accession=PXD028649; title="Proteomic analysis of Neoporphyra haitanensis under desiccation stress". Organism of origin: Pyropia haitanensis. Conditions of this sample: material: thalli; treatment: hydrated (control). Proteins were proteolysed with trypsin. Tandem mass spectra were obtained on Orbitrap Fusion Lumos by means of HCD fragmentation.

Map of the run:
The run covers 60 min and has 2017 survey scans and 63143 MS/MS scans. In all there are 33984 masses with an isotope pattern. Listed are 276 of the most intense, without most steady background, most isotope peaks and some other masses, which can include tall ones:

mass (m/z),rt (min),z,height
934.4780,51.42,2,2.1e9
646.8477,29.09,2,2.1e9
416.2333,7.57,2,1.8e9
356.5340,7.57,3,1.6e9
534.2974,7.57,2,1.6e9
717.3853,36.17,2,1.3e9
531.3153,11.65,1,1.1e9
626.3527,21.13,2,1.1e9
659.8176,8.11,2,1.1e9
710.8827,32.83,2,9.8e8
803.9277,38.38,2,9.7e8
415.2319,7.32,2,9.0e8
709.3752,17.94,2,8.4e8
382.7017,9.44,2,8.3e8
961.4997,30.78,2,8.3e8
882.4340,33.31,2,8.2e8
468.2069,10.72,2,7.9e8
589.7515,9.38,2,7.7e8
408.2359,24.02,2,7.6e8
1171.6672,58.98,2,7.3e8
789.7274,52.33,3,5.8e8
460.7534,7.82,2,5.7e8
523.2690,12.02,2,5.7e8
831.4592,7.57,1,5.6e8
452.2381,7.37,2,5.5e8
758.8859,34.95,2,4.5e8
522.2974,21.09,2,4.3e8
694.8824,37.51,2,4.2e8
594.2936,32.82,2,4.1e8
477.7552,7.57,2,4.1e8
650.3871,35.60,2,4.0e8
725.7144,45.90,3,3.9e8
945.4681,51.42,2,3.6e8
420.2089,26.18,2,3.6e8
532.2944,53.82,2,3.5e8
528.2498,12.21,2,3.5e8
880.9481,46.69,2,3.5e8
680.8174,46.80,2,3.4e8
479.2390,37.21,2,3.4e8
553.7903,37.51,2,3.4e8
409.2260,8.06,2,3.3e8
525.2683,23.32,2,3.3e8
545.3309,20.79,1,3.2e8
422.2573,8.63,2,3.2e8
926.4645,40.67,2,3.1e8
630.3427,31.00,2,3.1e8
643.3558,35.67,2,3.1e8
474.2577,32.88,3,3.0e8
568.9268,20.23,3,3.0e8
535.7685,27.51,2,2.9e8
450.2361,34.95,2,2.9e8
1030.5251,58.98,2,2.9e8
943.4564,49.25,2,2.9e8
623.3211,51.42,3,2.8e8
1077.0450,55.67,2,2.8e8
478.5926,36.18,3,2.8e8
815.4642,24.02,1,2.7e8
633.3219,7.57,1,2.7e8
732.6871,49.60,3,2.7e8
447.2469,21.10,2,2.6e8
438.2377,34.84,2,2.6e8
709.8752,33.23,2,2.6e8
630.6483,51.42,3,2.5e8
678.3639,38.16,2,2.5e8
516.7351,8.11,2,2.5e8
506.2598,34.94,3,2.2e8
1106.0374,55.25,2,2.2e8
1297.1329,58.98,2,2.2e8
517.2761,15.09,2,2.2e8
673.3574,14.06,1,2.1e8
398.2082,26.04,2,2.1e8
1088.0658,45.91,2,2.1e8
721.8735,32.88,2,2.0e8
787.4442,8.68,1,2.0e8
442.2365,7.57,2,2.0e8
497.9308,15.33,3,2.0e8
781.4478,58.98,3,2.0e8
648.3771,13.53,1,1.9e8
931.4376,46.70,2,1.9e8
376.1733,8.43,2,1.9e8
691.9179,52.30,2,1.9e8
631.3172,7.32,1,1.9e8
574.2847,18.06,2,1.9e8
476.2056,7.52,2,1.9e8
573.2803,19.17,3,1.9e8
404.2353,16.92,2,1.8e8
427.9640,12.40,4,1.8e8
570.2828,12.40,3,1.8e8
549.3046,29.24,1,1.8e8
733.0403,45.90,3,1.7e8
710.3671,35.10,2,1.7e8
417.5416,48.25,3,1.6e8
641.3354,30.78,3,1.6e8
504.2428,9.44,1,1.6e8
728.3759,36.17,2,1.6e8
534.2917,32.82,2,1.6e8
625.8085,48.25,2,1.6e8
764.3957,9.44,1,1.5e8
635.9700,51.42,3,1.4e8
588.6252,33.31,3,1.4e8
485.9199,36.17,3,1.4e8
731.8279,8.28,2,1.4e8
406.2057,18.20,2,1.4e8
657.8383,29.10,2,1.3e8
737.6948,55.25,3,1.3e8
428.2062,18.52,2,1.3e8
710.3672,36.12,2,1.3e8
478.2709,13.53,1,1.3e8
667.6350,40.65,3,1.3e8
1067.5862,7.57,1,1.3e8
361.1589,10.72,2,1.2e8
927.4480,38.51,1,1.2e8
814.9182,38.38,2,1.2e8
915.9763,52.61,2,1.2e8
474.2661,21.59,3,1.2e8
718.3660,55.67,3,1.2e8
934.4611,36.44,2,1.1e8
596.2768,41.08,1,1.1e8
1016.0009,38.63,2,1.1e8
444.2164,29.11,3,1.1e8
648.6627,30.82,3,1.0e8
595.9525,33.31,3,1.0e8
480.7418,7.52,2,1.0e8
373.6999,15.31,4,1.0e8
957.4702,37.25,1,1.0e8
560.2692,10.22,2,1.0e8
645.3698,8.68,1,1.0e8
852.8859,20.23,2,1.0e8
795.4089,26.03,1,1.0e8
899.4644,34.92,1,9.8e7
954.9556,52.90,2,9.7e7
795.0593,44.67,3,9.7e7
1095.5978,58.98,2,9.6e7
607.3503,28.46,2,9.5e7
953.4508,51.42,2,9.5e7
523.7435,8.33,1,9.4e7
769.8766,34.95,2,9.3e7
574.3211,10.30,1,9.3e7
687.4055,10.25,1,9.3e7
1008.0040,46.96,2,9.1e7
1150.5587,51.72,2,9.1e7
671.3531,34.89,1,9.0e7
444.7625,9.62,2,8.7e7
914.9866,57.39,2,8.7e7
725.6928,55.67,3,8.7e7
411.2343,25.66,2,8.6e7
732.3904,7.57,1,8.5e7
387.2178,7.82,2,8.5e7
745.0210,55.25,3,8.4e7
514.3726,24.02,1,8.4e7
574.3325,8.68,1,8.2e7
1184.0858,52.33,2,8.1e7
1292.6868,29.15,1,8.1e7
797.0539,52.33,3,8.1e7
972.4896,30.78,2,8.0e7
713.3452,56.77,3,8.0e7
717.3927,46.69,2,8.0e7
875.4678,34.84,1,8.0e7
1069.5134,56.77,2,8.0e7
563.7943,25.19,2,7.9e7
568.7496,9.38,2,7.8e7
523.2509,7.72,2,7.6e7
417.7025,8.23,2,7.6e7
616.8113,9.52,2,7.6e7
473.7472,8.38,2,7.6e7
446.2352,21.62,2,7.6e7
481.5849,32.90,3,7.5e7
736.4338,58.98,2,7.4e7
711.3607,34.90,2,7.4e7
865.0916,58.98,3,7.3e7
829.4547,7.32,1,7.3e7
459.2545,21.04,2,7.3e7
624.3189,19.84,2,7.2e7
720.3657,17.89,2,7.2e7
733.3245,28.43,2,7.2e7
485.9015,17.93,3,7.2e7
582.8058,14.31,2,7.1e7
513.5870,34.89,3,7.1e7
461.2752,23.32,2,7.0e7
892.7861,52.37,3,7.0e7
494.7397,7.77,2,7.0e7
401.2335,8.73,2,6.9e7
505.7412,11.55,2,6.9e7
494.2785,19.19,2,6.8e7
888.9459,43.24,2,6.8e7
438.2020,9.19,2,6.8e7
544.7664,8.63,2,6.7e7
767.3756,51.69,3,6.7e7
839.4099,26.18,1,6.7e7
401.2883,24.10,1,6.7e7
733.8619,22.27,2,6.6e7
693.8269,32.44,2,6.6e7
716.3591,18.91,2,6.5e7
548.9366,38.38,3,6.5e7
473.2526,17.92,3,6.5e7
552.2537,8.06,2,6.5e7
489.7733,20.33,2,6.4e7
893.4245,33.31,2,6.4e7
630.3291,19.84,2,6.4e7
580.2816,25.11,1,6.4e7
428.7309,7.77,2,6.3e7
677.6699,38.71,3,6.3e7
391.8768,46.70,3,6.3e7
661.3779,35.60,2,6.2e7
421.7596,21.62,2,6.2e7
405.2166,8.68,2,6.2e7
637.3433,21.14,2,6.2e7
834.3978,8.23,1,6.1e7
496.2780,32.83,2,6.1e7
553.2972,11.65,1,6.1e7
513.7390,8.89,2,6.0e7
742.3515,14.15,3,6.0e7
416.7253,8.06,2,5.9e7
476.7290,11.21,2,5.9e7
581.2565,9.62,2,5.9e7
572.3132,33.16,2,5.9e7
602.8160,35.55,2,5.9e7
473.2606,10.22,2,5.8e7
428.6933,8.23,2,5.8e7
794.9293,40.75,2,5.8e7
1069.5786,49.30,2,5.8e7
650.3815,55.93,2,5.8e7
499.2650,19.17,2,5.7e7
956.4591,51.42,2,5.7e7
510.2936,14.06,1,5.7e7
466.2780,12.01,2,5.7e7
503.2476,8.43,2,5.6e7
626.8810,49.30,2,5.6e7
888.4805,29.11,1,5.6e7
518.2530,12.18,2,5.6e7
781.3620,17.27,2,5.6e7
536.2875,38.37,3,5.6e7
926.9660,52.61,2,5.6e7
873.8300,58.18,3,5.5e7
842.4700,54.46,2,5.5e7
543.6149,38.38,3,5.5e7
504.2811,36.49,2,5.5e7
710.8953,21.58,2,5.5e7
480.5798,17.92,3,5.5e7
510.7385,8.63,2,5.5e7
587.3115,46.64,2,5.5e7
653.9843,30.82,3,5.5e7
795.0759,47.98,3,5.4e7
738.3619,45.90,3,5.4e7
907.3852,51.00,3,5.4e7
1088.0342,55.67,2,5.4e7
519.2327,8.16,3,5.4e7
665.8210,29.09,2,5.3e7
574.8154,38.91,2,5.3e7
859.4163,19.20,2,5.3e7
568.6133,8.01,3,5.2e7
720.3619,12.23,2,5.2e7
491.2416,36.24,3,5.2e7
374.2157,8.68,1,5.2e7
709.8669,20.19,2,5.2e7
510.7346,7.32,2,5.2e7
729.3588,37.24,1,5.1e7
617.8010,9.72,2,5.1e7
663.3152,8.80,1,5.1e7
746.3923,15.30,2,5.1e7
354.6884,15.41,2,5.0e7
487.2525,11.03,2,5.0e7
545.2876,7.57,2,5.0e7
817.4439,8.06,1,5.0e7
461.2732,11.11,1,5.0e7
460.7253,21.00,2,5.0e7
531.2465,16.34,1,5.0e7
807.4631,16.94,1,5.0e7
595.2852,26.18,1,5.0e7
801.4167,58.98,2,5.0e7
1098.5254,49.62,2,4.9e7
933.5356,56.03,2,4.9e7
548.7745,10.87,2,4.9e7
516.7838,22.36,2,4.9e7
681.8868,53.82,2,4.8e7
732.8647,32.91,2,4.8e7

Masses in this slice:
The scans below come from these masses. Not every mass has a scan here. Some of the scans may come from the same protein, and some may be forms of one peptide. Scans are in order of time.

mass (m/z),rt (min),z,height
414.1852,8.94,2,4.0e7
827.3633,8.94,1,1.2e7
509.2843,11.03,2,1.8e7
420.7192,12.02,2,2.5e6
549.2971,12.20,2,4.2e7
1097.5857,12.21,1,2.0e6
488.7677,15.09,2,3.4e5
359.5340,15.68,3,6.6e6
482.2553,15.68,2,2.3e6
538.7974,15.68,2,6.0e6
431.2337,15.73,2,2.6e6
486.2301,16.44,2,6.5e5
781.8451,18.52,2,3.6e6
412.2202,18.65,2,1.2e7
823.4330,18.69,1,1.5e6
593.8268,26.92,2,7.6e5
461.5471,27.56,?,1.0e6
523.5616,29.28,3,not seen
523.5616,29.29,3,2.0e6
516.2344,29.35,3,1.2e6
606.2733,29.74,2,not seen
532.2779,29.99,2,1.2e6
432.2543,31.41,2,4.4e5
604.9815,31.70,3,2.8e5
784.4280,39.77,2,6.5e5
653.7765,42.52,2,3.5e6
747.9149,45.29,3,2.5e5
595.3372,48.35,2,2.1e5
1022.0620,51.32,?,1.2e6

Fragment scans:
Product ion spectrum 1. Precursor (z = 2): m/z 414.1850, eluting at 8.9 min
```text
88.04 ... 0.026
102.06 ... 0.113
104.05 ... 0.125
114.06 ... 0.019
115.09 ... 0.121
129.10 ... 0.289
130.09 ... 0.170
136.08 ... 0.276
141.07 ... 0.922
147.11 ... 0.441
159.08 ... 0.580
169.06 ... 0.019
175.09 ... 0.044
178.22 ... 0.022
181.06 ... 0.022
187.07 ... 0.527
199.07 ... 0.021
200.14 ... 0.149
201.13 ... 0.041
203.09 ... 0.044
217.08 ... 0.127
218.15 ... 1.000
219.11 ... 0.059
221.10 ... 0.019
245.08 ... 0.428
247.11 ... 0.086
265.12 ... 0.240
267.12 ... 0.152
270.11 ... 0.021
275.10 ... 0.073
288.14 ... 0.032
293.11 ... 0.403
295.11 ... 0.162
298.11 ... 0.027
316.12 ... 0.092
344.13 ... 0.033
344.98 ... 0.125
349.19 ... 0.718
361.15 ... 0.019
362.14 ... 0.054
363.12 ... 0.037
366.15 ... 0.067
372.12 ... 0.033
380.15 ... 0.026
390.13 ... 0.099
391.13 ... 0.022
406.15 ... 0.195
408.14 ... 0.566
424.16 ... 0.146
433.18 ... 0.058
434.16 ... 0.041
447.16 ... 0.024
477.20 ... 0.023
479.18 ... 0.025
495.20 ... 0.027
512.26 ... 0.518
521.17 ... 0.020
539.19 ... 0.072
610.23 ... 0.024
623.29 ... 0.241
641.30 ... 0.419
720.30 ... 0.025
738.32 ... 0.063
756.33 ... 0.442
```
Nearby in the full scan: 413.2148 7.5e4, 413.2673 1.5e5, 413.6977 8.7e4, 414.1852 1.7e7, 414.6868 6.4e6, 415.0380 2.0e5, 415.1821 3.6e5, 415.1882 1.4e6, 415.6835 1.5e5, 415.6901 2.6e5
Assignments:
y1	147.11
y2	218.15
y3	349.19
y4	512.26
y5	641.30
y6	756.33
b2	187.07
b3	316.12
b4	479.18
b5	610.23
y1-H2O	129.10
y1-NH3	130.09
y2-H2O	200.14
y2-NH3	201.13
y5-H2O	623.29
y6-H2O	738.32
b2-H2O	169.06
b3-H2O	298.11
a2	159.08
int(MA-CO)	175.09
int(MA)	203.09
int(DE-CO)	217.08
int(DE)	245.08
int(EY-CO)	265.12
int(YM-CO)	267.12
int(EY-H2O)	275.10
int(EY)	293.11
int(YM)	295.11
int(YMA)	366.15
int(DEY-H2O)	390.13
int(EYM-H2O)	406.15
int(DEY)	408.14
int(EYM)	424.16
int(DEYM)	539.19
D immonium	88.04
E immonium	102.06
M immonium	104.05
Y immonium	136.08
Assignment: ADEYMAK
ID confidence: 0.95
Protein: Uncharacterized protein (I4F81_000496, A0ACC3BIZ8, Pyropia yezoensis)

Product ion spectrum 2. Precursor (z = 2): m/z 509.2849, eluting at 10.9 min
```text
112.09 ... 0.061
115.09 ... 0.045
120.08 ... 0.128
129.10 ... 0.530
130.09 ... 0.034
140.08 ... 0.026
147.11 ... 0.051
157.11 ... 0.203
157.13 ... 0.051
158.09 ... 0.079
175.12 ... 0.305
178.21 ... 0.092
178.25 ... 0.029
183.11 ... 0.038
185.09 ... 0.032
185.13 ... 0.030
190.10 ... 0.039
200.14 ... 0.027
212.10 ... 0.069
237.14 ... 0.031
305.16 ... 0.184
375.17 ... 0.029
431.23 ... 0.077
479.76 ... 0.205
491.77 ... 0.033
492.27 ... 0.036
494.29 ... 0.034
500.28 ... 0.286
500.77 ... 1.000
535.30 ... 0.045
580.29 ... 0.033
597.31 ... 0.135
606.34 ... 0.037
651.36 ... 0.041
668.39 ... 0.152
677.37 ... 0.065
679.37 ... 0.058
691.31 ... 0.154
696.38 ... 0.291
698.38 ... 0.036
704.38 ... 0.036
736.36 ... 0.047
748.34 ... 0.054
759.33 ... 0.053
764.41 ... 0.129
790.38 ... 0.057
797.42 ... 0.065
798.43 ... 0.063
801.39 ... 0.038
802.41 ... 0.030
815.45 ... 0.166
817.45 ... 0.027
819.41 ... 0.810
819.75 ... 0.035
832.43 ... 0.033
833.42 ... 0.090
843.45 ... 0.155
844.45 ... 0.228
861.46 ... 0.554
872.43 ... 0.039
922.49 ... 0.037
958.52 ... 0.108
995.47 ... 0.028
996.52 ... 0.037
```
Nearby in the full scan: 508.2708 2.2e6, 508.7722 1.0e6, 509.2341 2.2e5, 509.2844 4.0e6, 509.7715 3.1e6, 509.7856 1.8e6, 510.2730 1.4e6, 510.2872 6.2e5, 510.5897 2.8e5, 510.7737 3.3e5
Assignments:
y1	175.12
y5	535.30
y6	606.34
y7	677.37
y8	764.41
y9	861.46
y9++	431.23
b7	597.31
b8	696.38
b9	843.45
y1-H2O	157.11
y1-NH3	158.09
y2-NH3	305.16
y9-NH3	844.45
b2-NH3	237.14
b7-NH3	580.29
b8-NH3	679.37
a8	668.39
a9	815.45
precursor-H2O++	500.28
precursor-NH3++	500.77
int(PS)	185.09
R-NH3 immonium	112.09
F immonium	120.08
Assignment: RPSAAGGVFR
ID confidence: 0.99
Protein: Uncharacterized protein (I4F81_000496, A0ACC3BIZ8, Pyropia yezoensis)

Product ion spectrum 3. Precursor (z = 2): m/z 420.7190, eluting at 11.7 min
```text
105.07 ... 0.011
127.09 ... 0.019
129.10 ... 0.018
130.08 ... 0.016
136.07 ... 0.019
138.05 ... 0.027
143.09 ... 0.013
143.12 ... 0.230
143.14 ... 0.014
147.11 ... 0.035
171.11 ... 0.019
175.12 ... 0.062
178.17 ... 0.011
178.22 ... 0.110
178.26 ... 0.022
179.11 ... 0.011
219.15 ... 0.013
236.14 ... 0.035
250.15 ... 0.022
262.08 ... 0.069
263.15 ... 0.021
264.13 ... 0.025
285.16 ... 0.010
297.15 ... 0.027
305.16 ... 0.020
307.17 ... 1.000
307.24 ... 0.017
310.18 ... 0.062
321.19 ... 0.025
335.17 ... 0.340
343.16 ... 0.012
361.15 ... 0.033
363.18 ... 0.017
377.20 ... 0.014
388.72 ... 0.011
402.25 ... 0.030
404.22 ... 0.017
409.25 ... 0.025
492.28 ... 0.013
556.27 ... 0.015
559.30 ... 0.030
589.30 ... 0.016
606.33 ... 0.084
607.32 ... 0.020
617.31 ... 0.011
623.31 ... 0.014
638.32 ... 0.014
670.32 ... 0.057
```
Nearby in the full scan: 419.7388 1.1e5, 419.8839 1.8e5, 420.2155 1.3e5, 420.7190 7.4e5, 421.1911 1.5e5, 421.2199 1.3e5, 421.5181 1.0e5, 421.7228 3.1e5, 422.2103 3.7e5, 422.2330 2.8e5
Assignments:
y1	147.11
y2	310.18
y3	409.25
y4	556.27
y5	670.32
b2	171.11
b3	285.16
y1-H2O	129.10
y1-NH3	130.08
y4-CH4SO	492.28
y5-CH4SO	606.33
a2	143.12
precursor-CH4SO++	388.72
Y immonium	136.07
Assignment: GINM(ox)VYK
ID confidence: 0.99
Protein: Uncharacterized protein (I4F81_000496, A0ACC3BIZ8, Pyropia yezoensis)

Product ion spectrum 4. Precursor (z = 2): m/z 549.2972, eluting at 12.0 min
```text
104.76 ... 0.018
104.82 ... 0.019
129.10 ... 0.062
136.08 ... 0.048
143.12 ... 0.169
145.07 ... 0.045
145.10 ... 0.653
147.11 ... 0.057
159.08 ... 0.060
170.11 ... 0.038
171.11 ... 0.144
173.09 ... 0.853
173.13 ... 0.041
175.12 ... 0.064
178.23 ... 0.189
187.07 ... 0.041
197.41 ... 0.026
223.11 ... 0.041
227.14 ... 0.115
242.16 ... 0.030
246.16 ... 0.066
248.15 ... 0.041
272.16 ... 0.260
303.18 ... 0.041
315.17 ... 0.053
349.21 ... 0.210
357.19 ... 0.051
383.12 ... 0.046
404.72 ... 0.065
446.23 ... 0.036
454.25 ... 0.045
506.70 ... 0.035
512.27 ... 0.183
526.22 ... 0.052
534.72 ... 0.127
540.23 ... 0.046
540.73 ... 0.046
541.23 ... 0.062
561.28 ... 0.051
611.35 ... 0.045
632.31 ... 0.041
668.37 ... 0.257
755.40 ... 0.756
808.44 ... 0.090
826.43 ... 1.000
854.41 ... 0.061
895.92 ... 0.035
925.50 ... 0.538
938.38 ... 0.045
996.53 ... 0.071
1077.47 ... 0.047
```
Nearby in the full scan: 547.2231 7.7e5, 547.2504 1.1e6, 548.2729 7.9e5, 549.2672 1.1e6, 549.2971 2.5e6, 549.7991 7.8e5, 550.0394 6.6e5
Assignments:
y1	147.11
y3	349.21
y4	512.27
y5	611.35
y6	668.37
y7	755.40
y8	826.43
y9	925.50
y10	996.53
b2	173.09
b3	272.16
y1-H2O	129.10
y8-H2O++	404.72
y9-H2O++	454.25
a2	145.10
int(AV-CO)	143.12
int(AS)	159.08
int(AV)	171.11
int(VASG)	315.17
Y immonium	136.08
Assignment: TAVASGVYTTK
ID confidence: 0.99
Protein: Uncharacterized protein (I4F81_000496, A0ACC3BIZ8, Pyropia yezoensis)

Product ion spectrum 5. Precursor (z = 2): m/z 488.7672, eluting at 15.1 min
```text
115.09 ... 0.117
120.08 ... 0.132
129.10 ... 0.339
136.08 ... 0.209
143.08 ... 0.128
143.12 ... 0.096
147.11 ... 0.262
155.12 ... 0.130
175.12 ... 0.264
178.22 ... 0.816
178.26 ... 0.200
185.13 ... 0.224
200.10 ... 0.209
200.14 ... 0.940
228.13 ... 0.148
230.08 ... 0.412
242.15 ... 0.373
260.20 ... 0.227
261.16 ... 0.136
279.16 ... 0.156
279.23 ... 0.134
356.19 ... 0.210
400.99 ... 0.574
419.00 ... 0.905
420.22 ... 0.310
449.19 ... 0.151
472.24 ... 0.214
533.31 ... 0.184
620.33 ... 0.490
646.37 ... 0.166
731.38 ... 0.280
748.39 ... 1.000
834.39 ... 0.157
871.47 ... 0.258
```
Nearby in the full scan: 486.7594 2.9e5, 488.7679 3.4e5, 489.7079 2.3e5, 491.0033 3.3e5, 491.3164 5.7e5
Assignments:
y1	175.12
y4	420.22
y5	533.31
y6	620.33
y7	748.39
b2	228.13
b3	356.19
y7-NH3	731.38
a2	200.14
Assignment: NIQSLTGSR with an M+1 precursor
ID confidence: 0.99
Protein: Uncharacterized protein (I4F81_004640, A0ACC3BVU8, Pyropia yezoensis)

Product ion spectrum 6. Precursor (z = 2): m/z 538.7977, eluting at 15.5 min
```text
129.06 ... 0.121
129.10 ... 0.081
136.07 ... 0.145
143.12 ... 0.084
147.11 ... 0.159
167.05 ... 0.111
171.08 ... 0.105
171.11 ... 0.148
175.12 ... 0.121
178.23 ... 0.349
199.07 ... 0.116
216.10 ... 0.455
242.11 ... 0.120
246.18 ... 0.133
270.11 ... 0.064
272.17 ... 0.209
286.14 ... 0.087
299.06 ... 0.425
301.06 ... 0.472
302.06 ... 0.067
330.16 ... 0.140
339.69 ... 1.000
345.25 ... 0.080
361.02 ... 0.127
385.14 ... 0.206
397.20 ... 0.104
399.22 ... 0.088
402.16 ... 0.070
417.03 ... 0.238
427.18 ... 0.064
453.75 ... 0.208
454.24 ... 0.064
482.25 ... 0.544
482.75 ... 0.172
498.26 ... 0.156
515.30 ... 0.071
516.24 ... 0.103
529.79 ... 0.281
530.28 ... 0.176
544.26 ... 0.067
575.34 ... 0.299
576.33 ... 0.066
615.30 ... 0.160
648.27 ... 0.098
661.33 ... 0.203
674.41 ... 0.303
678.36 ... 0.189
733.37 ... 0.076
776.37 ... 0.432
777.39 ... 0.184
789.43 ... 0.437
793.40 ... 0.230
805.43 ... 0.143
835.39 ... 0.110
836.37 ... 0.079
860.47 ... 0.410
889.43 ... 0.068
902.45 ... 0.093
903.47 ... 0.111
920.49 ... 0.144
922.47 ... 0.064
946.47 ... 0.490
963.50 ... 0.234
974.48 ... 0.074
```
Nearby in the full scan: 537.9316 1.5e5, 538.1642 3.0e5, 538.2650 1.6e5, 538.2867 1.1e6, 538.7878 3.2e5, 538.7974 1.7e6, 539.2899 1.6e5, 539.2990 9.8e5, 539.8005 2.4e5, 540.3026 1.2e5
Assignments:
y1	175.12
y2	272.17
y4	515.30
y5	678.36
y5++	339.69
y6	793.40
y6++	397.20
y7++	453.75
y8	963.50
y8++	482.25
b2	171.11
b4	399.22
b7	805.43
y5-NH3	661.33
y6-NH3	776.37
y8-NH3	946.47
a2	143.12
precursor-H2O++	529.79
precursor-NH3++	530.28
int(GID)	286.14
Y immonium	136.07
Assignment: IGIDYSRPR
ID confidence: 0.99
Protein: Uncharacterized protein (I4F81_000496, A0ACC3BIZ8, Pyropia yezoensis)

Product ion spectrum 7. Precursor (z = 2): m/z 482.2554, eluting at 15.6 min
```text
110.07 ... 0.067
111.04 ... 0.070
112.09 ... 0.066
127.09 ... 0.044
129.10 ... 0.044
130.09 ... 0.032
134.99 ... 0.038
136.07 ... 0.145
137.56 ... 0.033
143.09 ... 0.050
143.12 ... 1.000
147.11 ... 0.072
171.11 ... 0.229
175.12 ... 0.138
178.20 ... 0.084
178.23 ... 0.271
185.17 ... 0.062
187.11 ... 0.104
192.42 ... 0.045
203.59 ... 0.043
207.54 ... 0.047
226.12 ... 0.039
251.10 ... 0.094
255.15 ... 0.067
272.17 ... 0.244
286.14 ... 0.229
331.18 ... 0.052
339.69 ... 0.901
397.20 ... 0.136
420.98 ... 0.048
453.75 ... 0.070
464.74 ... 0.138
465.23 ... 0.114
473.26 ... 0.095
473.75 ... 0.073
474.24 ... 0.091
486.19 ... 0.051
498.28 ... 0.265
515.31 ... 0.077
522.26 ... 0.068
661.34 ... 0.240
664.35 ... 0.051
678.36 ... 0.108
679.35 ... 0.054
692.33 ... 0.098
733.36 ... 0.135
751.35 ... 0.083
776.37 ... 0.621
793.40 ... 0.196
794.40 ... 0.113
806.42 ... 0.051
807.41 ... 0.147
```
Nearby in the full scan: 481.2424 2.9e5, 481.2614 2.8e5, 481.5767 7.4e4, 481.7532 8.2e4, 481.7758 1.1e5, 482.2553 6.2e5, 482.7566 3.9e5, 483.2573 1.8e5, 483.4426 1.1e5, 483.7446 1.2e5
Against scan 6, this peptide measures about 113.08 Da lighter. The two peak together, so the shorter may have broken off the longer in the ion source. Recurring here: that scan's y1, y2, y4, y5, y5++, y6, y6++ and y7++. Moved by the same mass: that scan's b4 to 286.14 (b3 here), b7 to 692.33 (b6 here).
Assignments:
y1	175.12
y2	272.17
y4	515.31
y5	678.36
y5++	339.69
y6	793.40
y6++	397.20
y7++	453.75
b2	171.11
b3	286.14
b6	692.33
y2-NH3	255.15
y4-NH3	498.28
y5-NH3	661.34
y5-NH3++	331.18
y6-NH3	776.37
a2	143.12
precursor-H2O++	473.26
precursor-NH3++	473.75
R-NH3 immonium	112.09
Y immonium	136.07
Assignment: GIDYSRPR
ID confidence: 0.99
Protein: Uncharacterized protein (I4F81_000496, A0ACC3BIZ8, Pyropia yezoensis)

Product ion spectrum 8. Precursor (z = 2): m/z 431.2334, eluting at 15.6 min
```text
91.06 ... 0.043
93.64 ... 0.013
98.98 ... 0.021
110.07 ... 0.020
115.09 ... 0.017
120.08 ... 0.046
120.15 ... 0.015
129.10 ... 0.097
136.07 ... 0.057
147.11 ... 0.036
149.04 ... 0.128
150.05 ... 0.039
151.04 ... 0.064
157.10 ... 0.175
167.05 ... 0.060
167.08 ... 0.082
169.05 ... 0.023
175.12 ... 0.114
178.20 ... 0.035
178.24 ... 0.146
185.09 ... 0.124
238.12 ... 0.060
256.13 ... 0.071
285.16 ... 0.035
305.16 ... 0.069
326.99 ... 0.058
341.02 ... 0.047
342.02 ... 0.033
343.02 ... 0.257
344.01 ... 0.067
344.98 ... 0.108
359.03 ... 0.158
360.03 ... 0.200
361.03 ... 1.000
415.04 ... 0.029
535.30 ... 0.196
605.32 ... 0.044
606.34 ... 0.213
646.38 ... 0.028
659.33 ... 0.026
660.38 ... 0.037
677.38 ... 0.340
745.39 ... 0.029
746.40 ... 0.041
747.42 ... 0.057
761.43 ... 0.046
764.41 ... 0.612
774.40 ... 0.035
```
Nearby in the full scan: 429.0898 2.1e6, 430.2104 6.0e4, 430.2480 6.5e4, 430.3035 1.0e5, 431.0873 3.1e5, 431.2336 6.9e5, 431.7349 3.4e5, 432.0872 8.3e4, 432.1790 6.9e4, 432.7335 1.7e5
Against scan 2, this peptide measures about 156.10 Da lighter. The peaks in common include scan 2's y1, y5, y6, y7 and y8.
Assignments:
y1	175.12
y5	535.30
y6	606.34
y7	677.38
y8	764.41
b2	185.09
b3	256.13
y2-NH3	305.16
y8-H2O	746.40
b2-H2O	167.08
b3-H2O	238.12
a2	157.10
int(AGGV)	285.16
F immonium	120.08
Assignment: PSAAGGVFR
ID confidence: 0.99
Protein: Uncharacterized protein (I4F81_000496, A0ACC3BIZ8, Pyropia yezoensis)

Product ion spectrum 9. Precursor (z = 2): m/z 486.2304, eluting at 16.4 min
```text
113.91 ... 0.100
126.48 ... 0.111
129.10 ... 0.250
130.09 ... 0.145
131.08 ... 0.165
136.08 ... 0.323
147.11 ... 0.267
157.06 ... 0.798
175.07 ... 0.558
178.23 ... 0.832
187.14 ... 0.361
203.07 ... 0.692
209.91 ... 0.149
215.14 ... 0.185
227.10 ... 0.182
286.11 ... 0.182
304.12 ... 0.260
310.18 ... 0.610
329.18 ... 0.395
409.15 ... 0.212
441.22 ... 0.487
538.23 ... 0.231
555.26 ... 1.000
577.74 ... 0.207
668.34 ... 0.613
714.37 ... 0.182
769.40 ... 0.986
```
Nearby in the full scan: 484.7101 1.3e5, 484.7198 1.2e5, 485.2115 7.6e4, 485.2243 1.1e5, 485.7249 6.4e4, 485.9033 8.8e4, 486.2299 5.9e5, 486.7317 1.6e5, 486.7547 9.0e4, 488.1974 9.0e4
Assignments:
y1	147.11
y2	310.18
y3	441.22
y4	555.26
y5	668.34
y6	769.40
b2	203.07
b3	304.12
y1-H2O	129.10
y1-NH3	130.09
y4-NH3	538.23
b3-H2O	286.11
a2	175.07
int(TI-CO)	187.14
int(TI)	215.14
int(TIN)	329.18
Y immonium	136.08
Assignment: SDTINMYK
ID confidence: 0.99
Protein: Uncharacterized protein (I4F81_002938, A0ACC3BRN4, Pyropia yezoensis)

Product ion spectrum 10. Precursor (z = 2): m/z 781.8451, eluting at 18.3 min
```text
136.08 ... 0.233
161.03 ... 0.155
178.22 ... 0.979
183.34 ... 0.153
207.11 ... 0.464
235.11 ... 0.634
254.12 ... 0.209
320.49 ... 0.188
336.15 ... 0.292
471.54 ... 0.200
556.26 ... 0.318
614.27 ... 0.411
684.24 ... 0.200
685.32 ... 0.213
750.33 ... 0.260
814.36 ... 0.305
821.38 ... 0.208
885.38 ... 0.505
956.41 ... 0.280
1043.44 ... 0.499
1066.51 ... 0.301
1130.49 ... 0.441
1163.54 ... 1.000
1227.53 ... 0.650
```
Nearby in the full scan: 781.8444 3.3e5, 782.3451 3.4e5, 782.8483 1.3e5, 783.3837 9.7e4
Assignments:
y4	556.26
y7	885.38
y8	956.41
y9	1043.44
y10	1130.49
y11	1227.53
y11++	614.27
b2	235.11
b3	336.15
y7-CH4SO	821.38
a2	207.11
Y immonium	136.08
Assignment: YATPSSAAEEYM(ox)AR
ID confidence: 0.99
Protein: Uncharacterized protein (I4F81_000496, A0ACC3BIZ8, Pyropia yezoensis)

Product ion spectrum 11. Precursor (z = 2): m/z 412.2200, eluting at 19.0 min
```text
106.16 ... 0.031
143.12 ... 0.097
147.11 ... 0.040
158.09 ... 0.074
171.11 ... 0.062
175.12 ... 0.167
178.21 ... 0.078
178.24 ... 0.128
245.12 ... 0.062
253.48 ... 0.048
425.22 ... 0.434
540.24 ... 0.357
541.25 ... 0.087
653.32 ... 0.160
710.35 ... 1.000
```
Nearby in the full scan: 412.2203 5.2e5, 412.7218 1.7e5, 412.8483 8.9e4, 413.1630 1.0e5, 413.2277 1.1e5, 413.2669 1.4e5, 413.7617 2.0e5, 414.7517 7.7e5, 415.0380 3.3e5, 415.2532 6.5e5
Against scan 6, this peptide measures about 253.16 Da lighter. Shared peaks include scan 6's b2 and y1. Shifted by that mass: that scan's y5 to 425.22 (y3 here), y6 to 540.24 (y4 here), y8 to 710.35 (y6 here).
Assignments:
y1	175.12
y3	425.22
y4	540.24
y5	653.32
y6	710.35
b2	171.11
y1-NH3	158.09
y2-NH3	245.12
a2	143.12
Assignment: IGIDYSR
ID confidence: 0.99
Protein: Uncharacterized protein (I4F81_000496, A0ACC3BIZ8, Pyropia yezoensis)

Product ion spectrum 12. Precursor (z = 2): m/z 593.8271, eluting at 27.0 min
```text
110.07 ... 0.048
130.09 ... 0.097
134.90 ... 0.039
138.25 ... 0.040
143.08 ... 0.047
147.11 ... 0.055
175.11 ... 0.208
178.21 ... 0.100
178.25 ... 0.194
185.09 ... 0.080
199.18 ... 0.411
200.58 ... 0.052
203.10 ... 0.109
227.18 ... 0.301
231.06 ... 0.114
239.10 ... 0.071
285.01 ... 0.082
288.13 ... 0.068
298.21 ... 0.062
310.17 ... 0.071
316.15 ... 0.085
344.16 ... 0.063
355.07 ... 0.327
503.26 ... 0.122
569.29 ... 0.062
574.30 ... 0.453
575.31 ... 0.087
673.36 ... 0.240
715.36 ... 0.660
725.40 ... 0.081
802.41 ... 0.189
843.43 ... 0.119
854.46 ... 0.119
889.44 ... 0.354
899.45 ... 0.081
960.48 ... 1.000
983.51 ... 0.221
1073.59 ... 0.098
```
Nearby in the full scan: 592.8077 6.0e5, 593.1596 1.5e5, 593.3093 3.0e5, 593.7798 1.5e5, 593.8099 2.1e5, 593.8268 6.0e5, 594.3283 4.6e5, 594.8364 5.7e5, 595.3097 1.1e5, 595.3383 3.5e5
Assignments:
y5	503.26
y6	574.30
y7	673.36
y8	802.41
y9	889.44
y10	960.48
b2	227.18
b3	298.21
y3-NH3	344.16
a2	199.18
int(AA)	143.08
int(SEV)	316.15
Assignment: ILASEVAAAADR
ID confidence: 0.99
Protein: Uncharacterized protein (I4F81_008459, A0ACC3C6Y7, Pyropia yezoensis)

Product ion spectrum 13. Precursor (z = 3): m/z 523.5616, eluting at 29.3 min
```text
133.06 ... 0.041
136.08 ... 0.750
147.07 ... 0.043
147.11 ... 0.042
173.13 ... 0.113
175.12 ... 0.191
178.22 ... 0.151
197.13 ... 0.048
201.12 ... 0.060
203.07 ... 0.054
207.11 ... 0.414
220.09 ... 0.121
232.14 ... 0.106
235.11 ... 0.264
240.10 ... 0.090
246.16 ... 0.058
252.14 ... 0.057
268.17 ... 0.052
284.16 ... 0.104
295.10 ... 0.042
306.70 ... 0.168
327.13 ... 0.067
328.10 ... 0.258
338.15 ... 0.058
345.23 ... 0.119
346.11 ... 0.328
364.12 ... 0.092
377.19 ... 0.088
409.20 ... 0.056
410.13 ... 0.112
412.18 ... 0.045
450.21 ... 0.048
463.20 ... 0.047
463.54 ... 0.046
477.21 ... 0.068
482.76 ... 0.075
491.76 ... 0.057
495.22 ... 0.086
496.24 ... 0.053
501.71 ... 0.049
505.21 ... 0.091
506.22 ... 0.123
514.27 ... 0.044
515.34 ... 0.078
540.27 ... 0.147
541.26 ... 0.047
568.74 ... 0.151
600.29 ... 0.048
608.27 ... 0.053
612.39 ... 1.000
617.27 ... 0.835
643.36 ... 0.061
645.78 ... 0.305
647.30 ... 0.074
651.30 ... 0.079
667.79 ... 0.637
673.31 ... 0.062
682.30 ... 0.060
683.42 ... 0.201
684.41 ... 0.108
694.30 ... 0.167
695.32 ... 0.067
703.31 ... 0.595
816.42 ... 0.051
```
Assignments:
y1	175.12
y2	246.16
y3	377.19
y4	540.27
y10++	568.74
y11++	617.27
y12++	667.79
y13++	703.31
b2	235.11
y5-H2O	651.30
y11-H2O++	608.27
y13-H2O++	694.30
a2	207.11
Y immonium	136.08
Assignment: YATPSSAAEEYMAR + a sodium ion in place of a proton (+21.982 Da) (site open)
ID confidence: 0.90
Protein: Uncharacterized protein (I4F81_000496, A0ACC3BIZ8, Pyropia yezoensis)

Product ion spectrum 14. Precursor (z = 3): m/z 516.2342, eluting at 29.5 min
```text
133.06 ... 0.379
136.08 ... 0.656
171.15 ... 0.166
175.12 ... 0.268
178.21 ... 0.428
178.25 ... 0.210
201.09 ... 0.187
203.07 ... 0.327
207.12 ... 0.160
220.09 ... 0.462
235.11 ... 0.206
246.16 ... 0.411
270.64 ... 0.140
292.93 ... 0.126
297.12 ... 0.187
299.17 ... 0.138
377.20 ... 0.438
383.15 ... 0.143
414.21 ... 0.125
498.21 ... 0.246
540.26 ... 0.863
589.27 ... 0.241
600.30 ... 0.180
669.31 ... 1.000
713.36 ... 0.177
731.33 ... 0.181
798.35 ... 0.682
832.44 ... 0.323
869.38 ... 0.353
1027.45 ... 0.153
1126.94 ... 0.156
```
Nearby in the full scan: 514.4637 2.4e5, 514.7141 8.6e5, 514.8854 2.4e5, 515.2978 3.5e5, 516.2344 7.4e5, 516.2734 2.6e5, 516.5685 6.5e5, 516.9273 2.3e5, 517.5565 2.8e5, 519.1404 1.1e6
Relative to scan 10, this peptide measures about 15.99 Da lighter. Shared peaks include that scan's b2. Moved by the same mass: that scan's y4 to 540.26, y7 to 869.38, y9 to 1027.45.
Assignments:
y1	175.12
y2	246.16
y3	377.20
y4	540.26
y4++	270.64
y5	669.31
y6	798.35
y7	869.38
y9	1027.45
b2	235.11
b6-H2O	589.27
b8-H2O	731.33
a2	207.12
int(AE)	201.09
Y immonium	136.08
Assignment: YATPSSAAEEYMAR
ID confidence: 0.99
Protein: Uncharacterized protein (I4F81_000496, A0ACC3BIZ8, Pyropia yezoensis)

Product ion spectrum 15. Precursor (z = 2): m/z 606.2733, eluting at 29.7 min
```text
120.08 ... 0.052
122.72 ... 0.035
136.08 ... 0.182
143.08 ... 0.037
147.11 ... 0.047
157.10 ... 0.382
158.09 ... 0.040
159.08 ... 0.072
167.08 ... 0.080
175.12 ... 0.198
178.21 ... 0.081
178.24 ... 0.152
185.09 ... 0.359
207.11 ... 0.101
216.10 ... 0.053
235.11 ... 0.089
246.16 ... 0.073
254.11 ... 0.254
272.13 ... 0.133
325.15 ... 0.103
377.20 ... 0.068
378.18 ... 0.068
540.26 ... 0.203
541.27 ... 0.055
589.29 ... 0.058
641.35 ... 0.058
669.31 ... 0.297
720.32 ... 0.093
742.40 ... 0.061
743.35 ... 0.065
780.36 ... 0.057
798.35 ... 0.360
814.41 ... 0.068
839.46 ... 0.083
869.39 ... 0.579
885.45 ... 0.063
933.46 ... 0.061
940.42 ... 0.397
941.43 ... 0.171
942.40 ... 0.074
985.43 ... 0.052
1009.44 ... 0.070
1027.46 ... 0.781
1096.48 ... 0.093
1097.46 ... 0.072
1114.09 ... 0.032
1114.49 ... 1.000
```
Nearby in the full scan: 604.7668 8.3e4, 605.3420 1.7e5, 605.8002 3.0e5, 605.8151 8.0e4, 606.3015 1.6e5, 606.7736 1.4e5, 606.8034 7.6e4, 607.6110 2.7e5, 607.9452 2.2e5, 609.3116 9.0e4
Relative to scan 14, the neutral mass is about 335.15 Da lighter. The peaks in common include scan 14's y1, y2, y3, y4, y5, y6, y7 and y9.
Assignments:
y1	175.12
y2	246.16
y3	377.20
y4	540.26
y5	669.31
y6	798.35
y7	869.39
y8	940.42
y9	1027.46
y10	1114.49
b2	185.09
b3	272.13
y1-NH3	158.09
y9-H2O	1009.44
y10-H2O	1096.48
y10-NH3	1097.46
b2-H2O	167.08
b3-H2O	254.11
b4-H2O	325.15
a2	157.10
int(AA)	143.08
int(SA)	159.08
Y immonium	136.08
Assignment: PSSAAEEYMAR
ID confidence: 0.99
Protein: Uncharacterized protein (I4F81_000496, A0ACC3BIZ8, Pyropia yezoensis)

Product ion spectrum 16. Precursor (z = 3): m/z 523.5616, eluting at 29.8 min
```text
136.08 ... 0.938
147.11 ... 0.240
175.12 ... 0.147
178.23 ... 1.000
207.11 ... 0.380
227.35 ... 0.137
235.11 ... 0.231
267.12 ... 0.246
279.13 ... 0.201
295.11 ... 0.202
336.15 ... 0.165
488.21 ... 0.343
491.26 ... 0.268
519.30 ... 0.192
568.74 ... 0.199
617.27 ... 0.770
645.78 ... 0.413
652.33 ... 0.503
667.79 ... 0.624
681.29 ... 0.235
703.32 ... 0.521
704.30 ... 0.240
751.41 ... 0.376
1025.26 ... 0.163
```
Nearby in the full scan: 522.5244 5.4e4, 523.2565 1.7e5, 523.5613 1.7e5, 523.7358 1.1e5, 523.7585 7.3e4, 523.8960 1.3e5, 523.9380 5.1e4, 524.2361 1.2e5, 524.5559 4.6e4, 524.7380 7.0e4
Assignments:
y1	175.12
y10++	568.74
y11++	617.27
y12++	667.79
y13++	703.32
b2	235.11
b3	336.15
a2	207.11
int(YM-CO)	267.12
int(YM)	295.11
Y immonium	136.08
Assignment: YATPSSAAEEYMAR, carrying a sodium ion in place of a proton (+21.982 Da) at an undetermined site
ID confidence: 0.40
Also possible: anything else, 0.60
Protein: Uncharacterized protein (I4F81_000496, A0ACC3BIZ8, Pyropia yezoensis), if the peptide is right

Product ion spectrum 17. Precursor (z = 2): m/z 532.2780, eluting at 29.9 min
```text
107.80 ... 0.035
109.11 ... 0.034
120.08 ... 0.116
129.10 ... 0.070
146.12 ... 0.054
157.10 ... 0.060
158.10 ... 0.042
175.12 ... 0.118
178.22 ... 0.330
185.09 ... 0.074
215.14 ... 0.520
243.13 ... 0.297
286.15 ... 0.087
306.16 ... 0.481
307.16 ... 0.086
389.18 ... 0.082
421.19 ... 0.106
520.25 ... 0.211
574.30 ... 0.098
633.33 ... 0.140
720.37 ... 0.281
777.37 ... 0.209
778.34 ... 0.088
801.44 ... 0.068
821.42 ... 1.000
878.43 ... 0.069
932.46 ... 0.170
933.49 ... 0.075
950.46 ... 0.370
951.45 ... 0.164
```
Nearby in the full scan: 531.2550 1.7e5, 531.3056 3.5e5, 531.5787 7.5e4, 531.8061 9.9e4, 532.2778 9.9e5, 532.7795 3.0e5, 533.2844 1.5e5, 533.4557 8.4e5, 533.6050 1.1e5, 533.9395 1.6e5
Assignments:
y1	175.12
y2	306.16
y3	421.19
y4	520.25
y5	633.33
y6	720.37
y7	821.42
y8	950.46
b2	243.13
y8-H2O	932.46
a2	215.14
Assignment: IETSLVDMR
ID confidence: 0.99
Protein: Uncharacterized protein (I4F81_004951, A0ACC3BXW5, Pyropia yezoensis)

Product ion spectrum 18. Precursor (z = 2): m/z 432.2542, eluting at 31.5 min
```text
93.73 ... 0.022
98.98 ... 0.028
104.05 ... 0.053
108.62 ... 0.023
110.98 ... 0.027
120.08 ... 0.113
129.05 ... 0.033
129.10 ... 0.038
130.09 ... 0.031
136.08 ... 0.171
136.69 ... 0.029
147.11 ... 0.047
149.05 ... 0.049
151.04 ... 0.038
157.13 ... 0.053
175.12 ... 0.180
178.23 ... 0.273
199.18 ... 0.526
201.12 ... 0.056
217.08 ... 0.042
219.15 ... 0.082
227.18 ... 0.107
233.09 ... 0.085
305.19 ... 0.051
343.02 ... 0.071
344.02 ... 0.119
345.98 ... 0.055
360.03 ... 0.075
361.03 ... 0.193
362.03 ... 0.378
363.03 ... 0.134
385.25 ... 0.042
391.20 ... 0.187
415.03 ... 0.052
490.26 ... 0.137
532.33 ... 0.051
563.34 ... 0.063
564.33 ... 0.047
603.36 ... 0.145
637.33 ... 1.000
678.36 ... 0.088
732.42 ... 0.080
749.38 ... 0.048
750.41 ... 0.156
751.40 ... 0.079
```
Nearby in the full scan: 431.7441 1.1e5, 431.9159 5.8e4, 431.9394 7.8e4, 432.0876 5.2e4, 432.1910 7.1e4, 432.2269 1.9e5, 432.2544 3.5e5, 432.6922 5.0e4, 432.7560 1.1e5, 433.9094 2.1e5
Assignments:
y1	175.12
y3	391.20
y4	490.26
y5	637.33
y6	750.41
b2	227.18
a2	199.18
int(SE)	217.08
F immonium	120.08
Assignment: LIFVSER
ID confidence: 0.85
Also possible: anything else, 0.15
Protein: Uncharacterized protein (I4F81_008459, A0ACC3C6Y7, Pyropia yezoensis)

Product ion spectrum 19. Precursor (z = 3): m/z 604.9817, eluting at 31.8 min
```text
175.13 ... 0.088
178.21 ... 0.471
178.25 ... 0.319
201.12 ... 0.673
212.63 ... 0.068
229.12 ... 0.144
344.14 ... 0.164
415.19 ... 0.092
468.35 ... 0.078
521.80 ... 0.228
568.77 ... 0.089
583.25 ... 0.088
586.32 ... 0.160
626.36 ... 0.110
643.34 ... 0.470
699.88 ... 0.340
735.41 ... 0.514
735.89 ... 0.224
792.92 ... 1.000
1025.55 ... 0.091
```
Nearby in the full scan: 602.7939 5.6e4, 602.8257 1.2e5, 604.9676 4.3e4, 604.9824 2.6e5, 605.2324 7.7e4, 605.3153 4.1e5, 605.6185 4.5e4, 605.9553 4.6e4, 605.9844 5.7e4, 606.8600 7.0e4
Assignments:
y6	626.36
y9++	521.80
y10++	586.32
y11++	643.34
y12++	699.88
y13++	735.41
y14++	792.92
b2	229.12
b3	344.14
b4	415.19
y9-NH3	1025.55
a2	201.12
Assignment: DLDAINEPYRPIPSGR
ID confidence: 0.90
Protein: Uncharacterized protein (I4F81_000128, A0ACC3BJ37, Pyropia yezoensis)

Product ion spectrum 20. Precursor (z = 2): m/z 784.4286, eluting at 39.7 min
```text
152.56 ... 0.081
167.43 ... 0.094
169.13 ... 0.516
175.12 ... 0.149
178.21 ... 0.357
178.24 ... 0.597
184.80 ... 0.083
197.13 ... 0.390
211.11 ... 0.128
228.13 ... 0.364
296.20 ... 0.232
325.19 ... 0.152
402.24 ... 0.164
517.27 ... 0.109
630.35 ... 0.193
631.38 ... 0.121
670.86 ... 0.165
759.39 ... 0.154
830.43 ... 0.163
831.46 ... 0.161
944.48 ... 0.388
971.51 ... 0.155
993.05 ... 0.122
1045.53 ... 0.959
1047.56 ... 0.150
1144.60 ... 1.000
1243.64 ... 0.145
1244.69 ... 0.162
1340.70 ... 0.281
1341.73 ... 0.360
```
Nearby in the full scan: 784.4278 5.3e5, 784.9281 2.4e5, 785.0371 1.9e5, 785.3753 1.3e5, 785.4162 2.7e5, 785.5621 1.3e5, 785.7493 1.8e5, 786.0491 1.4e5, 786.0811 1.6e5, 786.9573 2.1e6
Assignments:
y1	175.12
y3	402.24
y4	517.27
y5	630.35
y6	759.39
y7	830.43
y8	944.48
y9	1045.53
y10	1144.60
y11	1243.64
y12	1340.70
y12++	670.86
b2	228.13
b3	325.19
b2-NH3	211.11
int(PV-CO)	169.13
int(PV)	197.13
Assignment: LNPVVTNAELDNLR
ID confidence: 0.99
Protein: Uncharacterized protein (I4F81_001188, A0ACC3BKZ5, Pyropia yezoensis)

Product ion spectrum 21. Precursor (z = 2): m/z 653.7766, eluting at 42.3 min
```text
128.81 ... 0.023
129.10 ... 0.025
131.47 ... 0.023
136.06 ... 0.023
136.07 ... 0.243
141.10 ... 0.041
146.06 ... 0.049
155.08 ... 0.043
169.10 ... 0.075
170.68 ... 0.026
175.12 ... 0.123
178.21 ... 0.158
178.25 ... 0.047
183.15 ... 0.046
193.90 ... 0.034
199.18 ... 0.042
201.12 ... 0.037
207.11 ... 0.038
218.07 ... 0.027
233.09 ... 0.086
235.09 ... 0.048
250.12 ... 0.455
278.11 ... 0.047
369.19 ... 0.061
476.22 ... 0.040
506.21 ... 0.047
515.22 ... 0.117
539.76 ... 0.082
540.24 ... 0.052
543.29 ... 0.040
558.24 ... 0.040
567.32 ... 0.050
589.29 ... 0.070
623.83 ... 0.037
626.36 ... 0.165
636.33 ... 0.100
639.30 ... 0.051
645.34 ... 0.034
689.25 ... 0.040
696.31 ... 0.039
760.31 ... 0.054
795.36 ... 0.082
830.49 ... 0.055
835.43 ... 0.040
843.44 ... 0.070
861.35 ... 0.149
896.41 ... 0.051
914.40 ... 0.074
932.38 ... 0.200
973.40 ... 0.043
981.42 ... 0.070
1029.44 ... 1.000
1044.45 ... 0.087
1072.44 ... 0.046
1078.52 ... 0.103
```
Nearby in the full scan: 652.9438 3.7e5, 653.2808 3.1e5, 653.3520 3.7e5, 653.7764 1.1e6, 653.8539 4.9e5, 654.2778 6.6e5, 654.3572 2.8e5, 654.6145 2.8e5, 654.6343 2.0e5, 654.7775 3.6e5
Assignments: none
Assignment: no confident match

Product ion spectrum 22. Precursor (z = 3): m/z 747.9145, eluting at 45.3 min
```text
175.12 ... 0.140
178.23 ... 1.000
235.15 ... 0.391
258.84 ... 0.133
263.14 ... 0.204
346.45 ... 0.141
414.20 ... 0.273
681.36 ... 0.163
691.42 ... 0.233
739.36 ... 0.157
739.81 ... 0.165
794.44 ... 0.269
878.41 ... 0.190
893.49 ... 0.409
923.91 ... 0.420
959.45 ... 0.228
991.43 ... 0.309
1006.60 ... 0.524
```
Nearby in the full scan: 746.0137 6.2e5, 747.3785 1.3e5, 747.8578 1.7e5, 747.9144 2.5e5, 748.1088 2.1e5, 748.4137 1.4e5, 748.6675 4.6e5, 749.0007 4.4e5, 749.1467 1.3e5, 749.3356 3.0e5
Assignments: none
Assignment: no confident match

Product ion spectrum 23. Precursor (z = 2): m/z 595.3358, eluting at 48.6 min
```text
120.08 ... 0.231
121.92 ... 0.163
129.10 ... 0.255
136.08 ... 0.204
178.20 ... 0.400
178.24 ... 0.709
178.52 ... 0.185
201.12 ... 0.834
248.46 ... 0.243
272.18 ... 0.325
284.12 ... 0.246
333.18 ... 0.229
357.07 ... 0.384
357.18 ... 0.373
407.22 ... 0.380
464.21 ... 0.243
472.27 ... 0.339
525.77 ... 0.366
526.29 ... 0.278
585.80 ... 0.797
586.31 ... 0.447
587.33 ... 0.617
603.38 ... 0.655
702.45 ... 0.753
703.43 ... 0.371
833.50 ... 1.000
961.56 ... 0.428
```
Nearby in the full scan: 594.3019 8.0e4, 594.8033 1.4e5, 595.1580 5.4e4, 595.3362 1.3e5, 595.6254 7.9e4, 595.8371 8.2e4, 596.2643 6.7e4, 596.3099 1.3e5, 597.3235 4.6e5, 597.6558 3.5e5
Assignments:
y5	603.38
y6	702.45
y7	833.50
y8	961.56
b3	357.18
y8-H2O++	472.27
a2	201.12
Assignment: DLQMVTITLR
ID confidence: 0.90
Protein: Uncharacterized protein (I4F81_004640, A0ACC3BVU8, Pyropia yezoensis)

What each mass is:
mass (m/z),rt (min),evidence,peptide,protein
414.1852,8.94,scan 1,ADEYMAK,Uncharacterized protein (A0ACC3BIZ8)
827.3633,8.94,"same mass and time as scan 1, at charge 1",ADEYMAK,Uncharacterized protein (A0ACC3BIZ8)
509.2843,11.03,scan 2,RPSAAGGVFR,Uncharacterized protein (A0ACC3BIZ8)
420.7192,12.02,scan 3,GINM(ox)VYK,Uncharacterized protein (A0ACC3BIZ8)
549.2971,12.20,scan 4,TAVASGVYTTK,Uncharacterized protein (A0ACC3BIZ8)
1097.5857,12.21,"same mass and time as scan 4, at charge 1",TAVASGVYTTK,Uncharacterized protein (A0ACC3BIZ8)
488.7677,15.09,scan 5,NIQSLTGSR with an M+1 precursor,Uncharacterized protein (A0ACC3BVU8)
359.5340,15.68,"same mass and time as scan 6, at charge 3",IGIDYSRPR,Uncharacterized protein (A0ACC3BIZ8)
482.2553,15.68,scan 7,GIDYSRPR,Uncharacterized protein (A0ACC3BIZ8)
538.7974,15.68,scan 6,IGIDYSRPR,Uncharacterized protein (A0ACC3BIZ8)
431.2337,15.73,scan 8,PSAAGGVFR,Uncharacterized protein (A0ACC3BIZ8)
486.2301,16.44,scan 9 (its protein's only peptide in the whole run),SDTINMYK,Uncharacterized protein (A0ACC3BRN4) (rests on one peptide)
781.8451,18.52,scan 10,YATPSSAAEEYM(ox)AR,Uncharacterized protein (A0ACC3BIZ8)
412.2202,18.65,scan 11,IGIDYSR,Uncharacterized protein (A0ACC3BIZ8)
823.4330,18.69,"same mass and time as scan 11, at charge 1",IGIDYSR,Uncharacterized protein (A0ACC3BIZ8)
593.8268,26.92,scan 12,ILASEVAAAADR,Uncharacterized protein (A0ACC3C6Y7)
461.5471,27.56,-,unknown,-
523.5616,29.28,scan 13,YATPSSAAEEYMAR + a sodium ion in place of a proton (+21.982 Da) (site open),Uncharacterized protein (A0ACC3BIZ8)
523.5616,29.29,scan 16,YATPSSAAEEYMAR with a sodium ion in place of a proton (+21.982 Da); the site is not settled (only a guess),"Uncharacterized protein (A0ACC3BIZ8), if the peptide is right"
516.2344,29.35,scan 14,YATPSSAAEEYMAR,Uncharacterized protein (A0ACC3BIZ8)
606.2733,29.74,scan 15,PSSAAEEYMAR,Uncharacterized protein (A0ACC3BIZ8)
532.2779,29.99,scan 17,IETSLVDMR,Uncharacterized protein (A0ACC3BXW5)
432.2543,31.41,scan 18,LIFVSER,Uncharacterized protein (A0ACC3C6Y7)
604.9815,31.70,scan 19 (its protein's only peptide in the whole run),DLDAINEPYRPIPSGR,Uncharacterized protein (A0ACC3BJ37) (rests on one peptide)
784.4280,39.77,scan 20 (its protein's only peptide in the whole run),LNPVVTNAELDNLR,Uncharacterized protein (A0ACC3BKZ5) (rests on one peptide)
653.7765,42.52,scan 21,unknown,-
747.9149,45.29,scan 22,unknown,-
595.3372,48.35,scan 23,DLQMVTITLR,Uncharacterized protein (A0ACC3BVU8)
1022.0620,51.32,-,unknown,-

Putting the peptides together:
- Scans 1, 2, 3, 4, 6, 7, 8, 10, 11, 13, 14 and 15: 10 peptides of Uncharacterized protein (I4F81_000496, A0ACC3BIZ8, Pyropia yezoensis). These scans cover residues 56-64, 108-121, 123-133, 214-227 and 235-244 of its 320 residues. Scan 16 may belong here too.
- Scans 5 and 23: 2 peptides of Uncharacterized protein (I4F81_004640, A0ACC3BVU8, Pyropia yezoensis). These scans cover residues 289-307 of its 532 residues.
- Scans 12 and 18: 2 peptides of Uncharacterized protein (I4F81_008459, A0ACC3C6Y7, Pyropia yezoensis). These scans cover residues 160-166 and 201-212 of its 338 residues.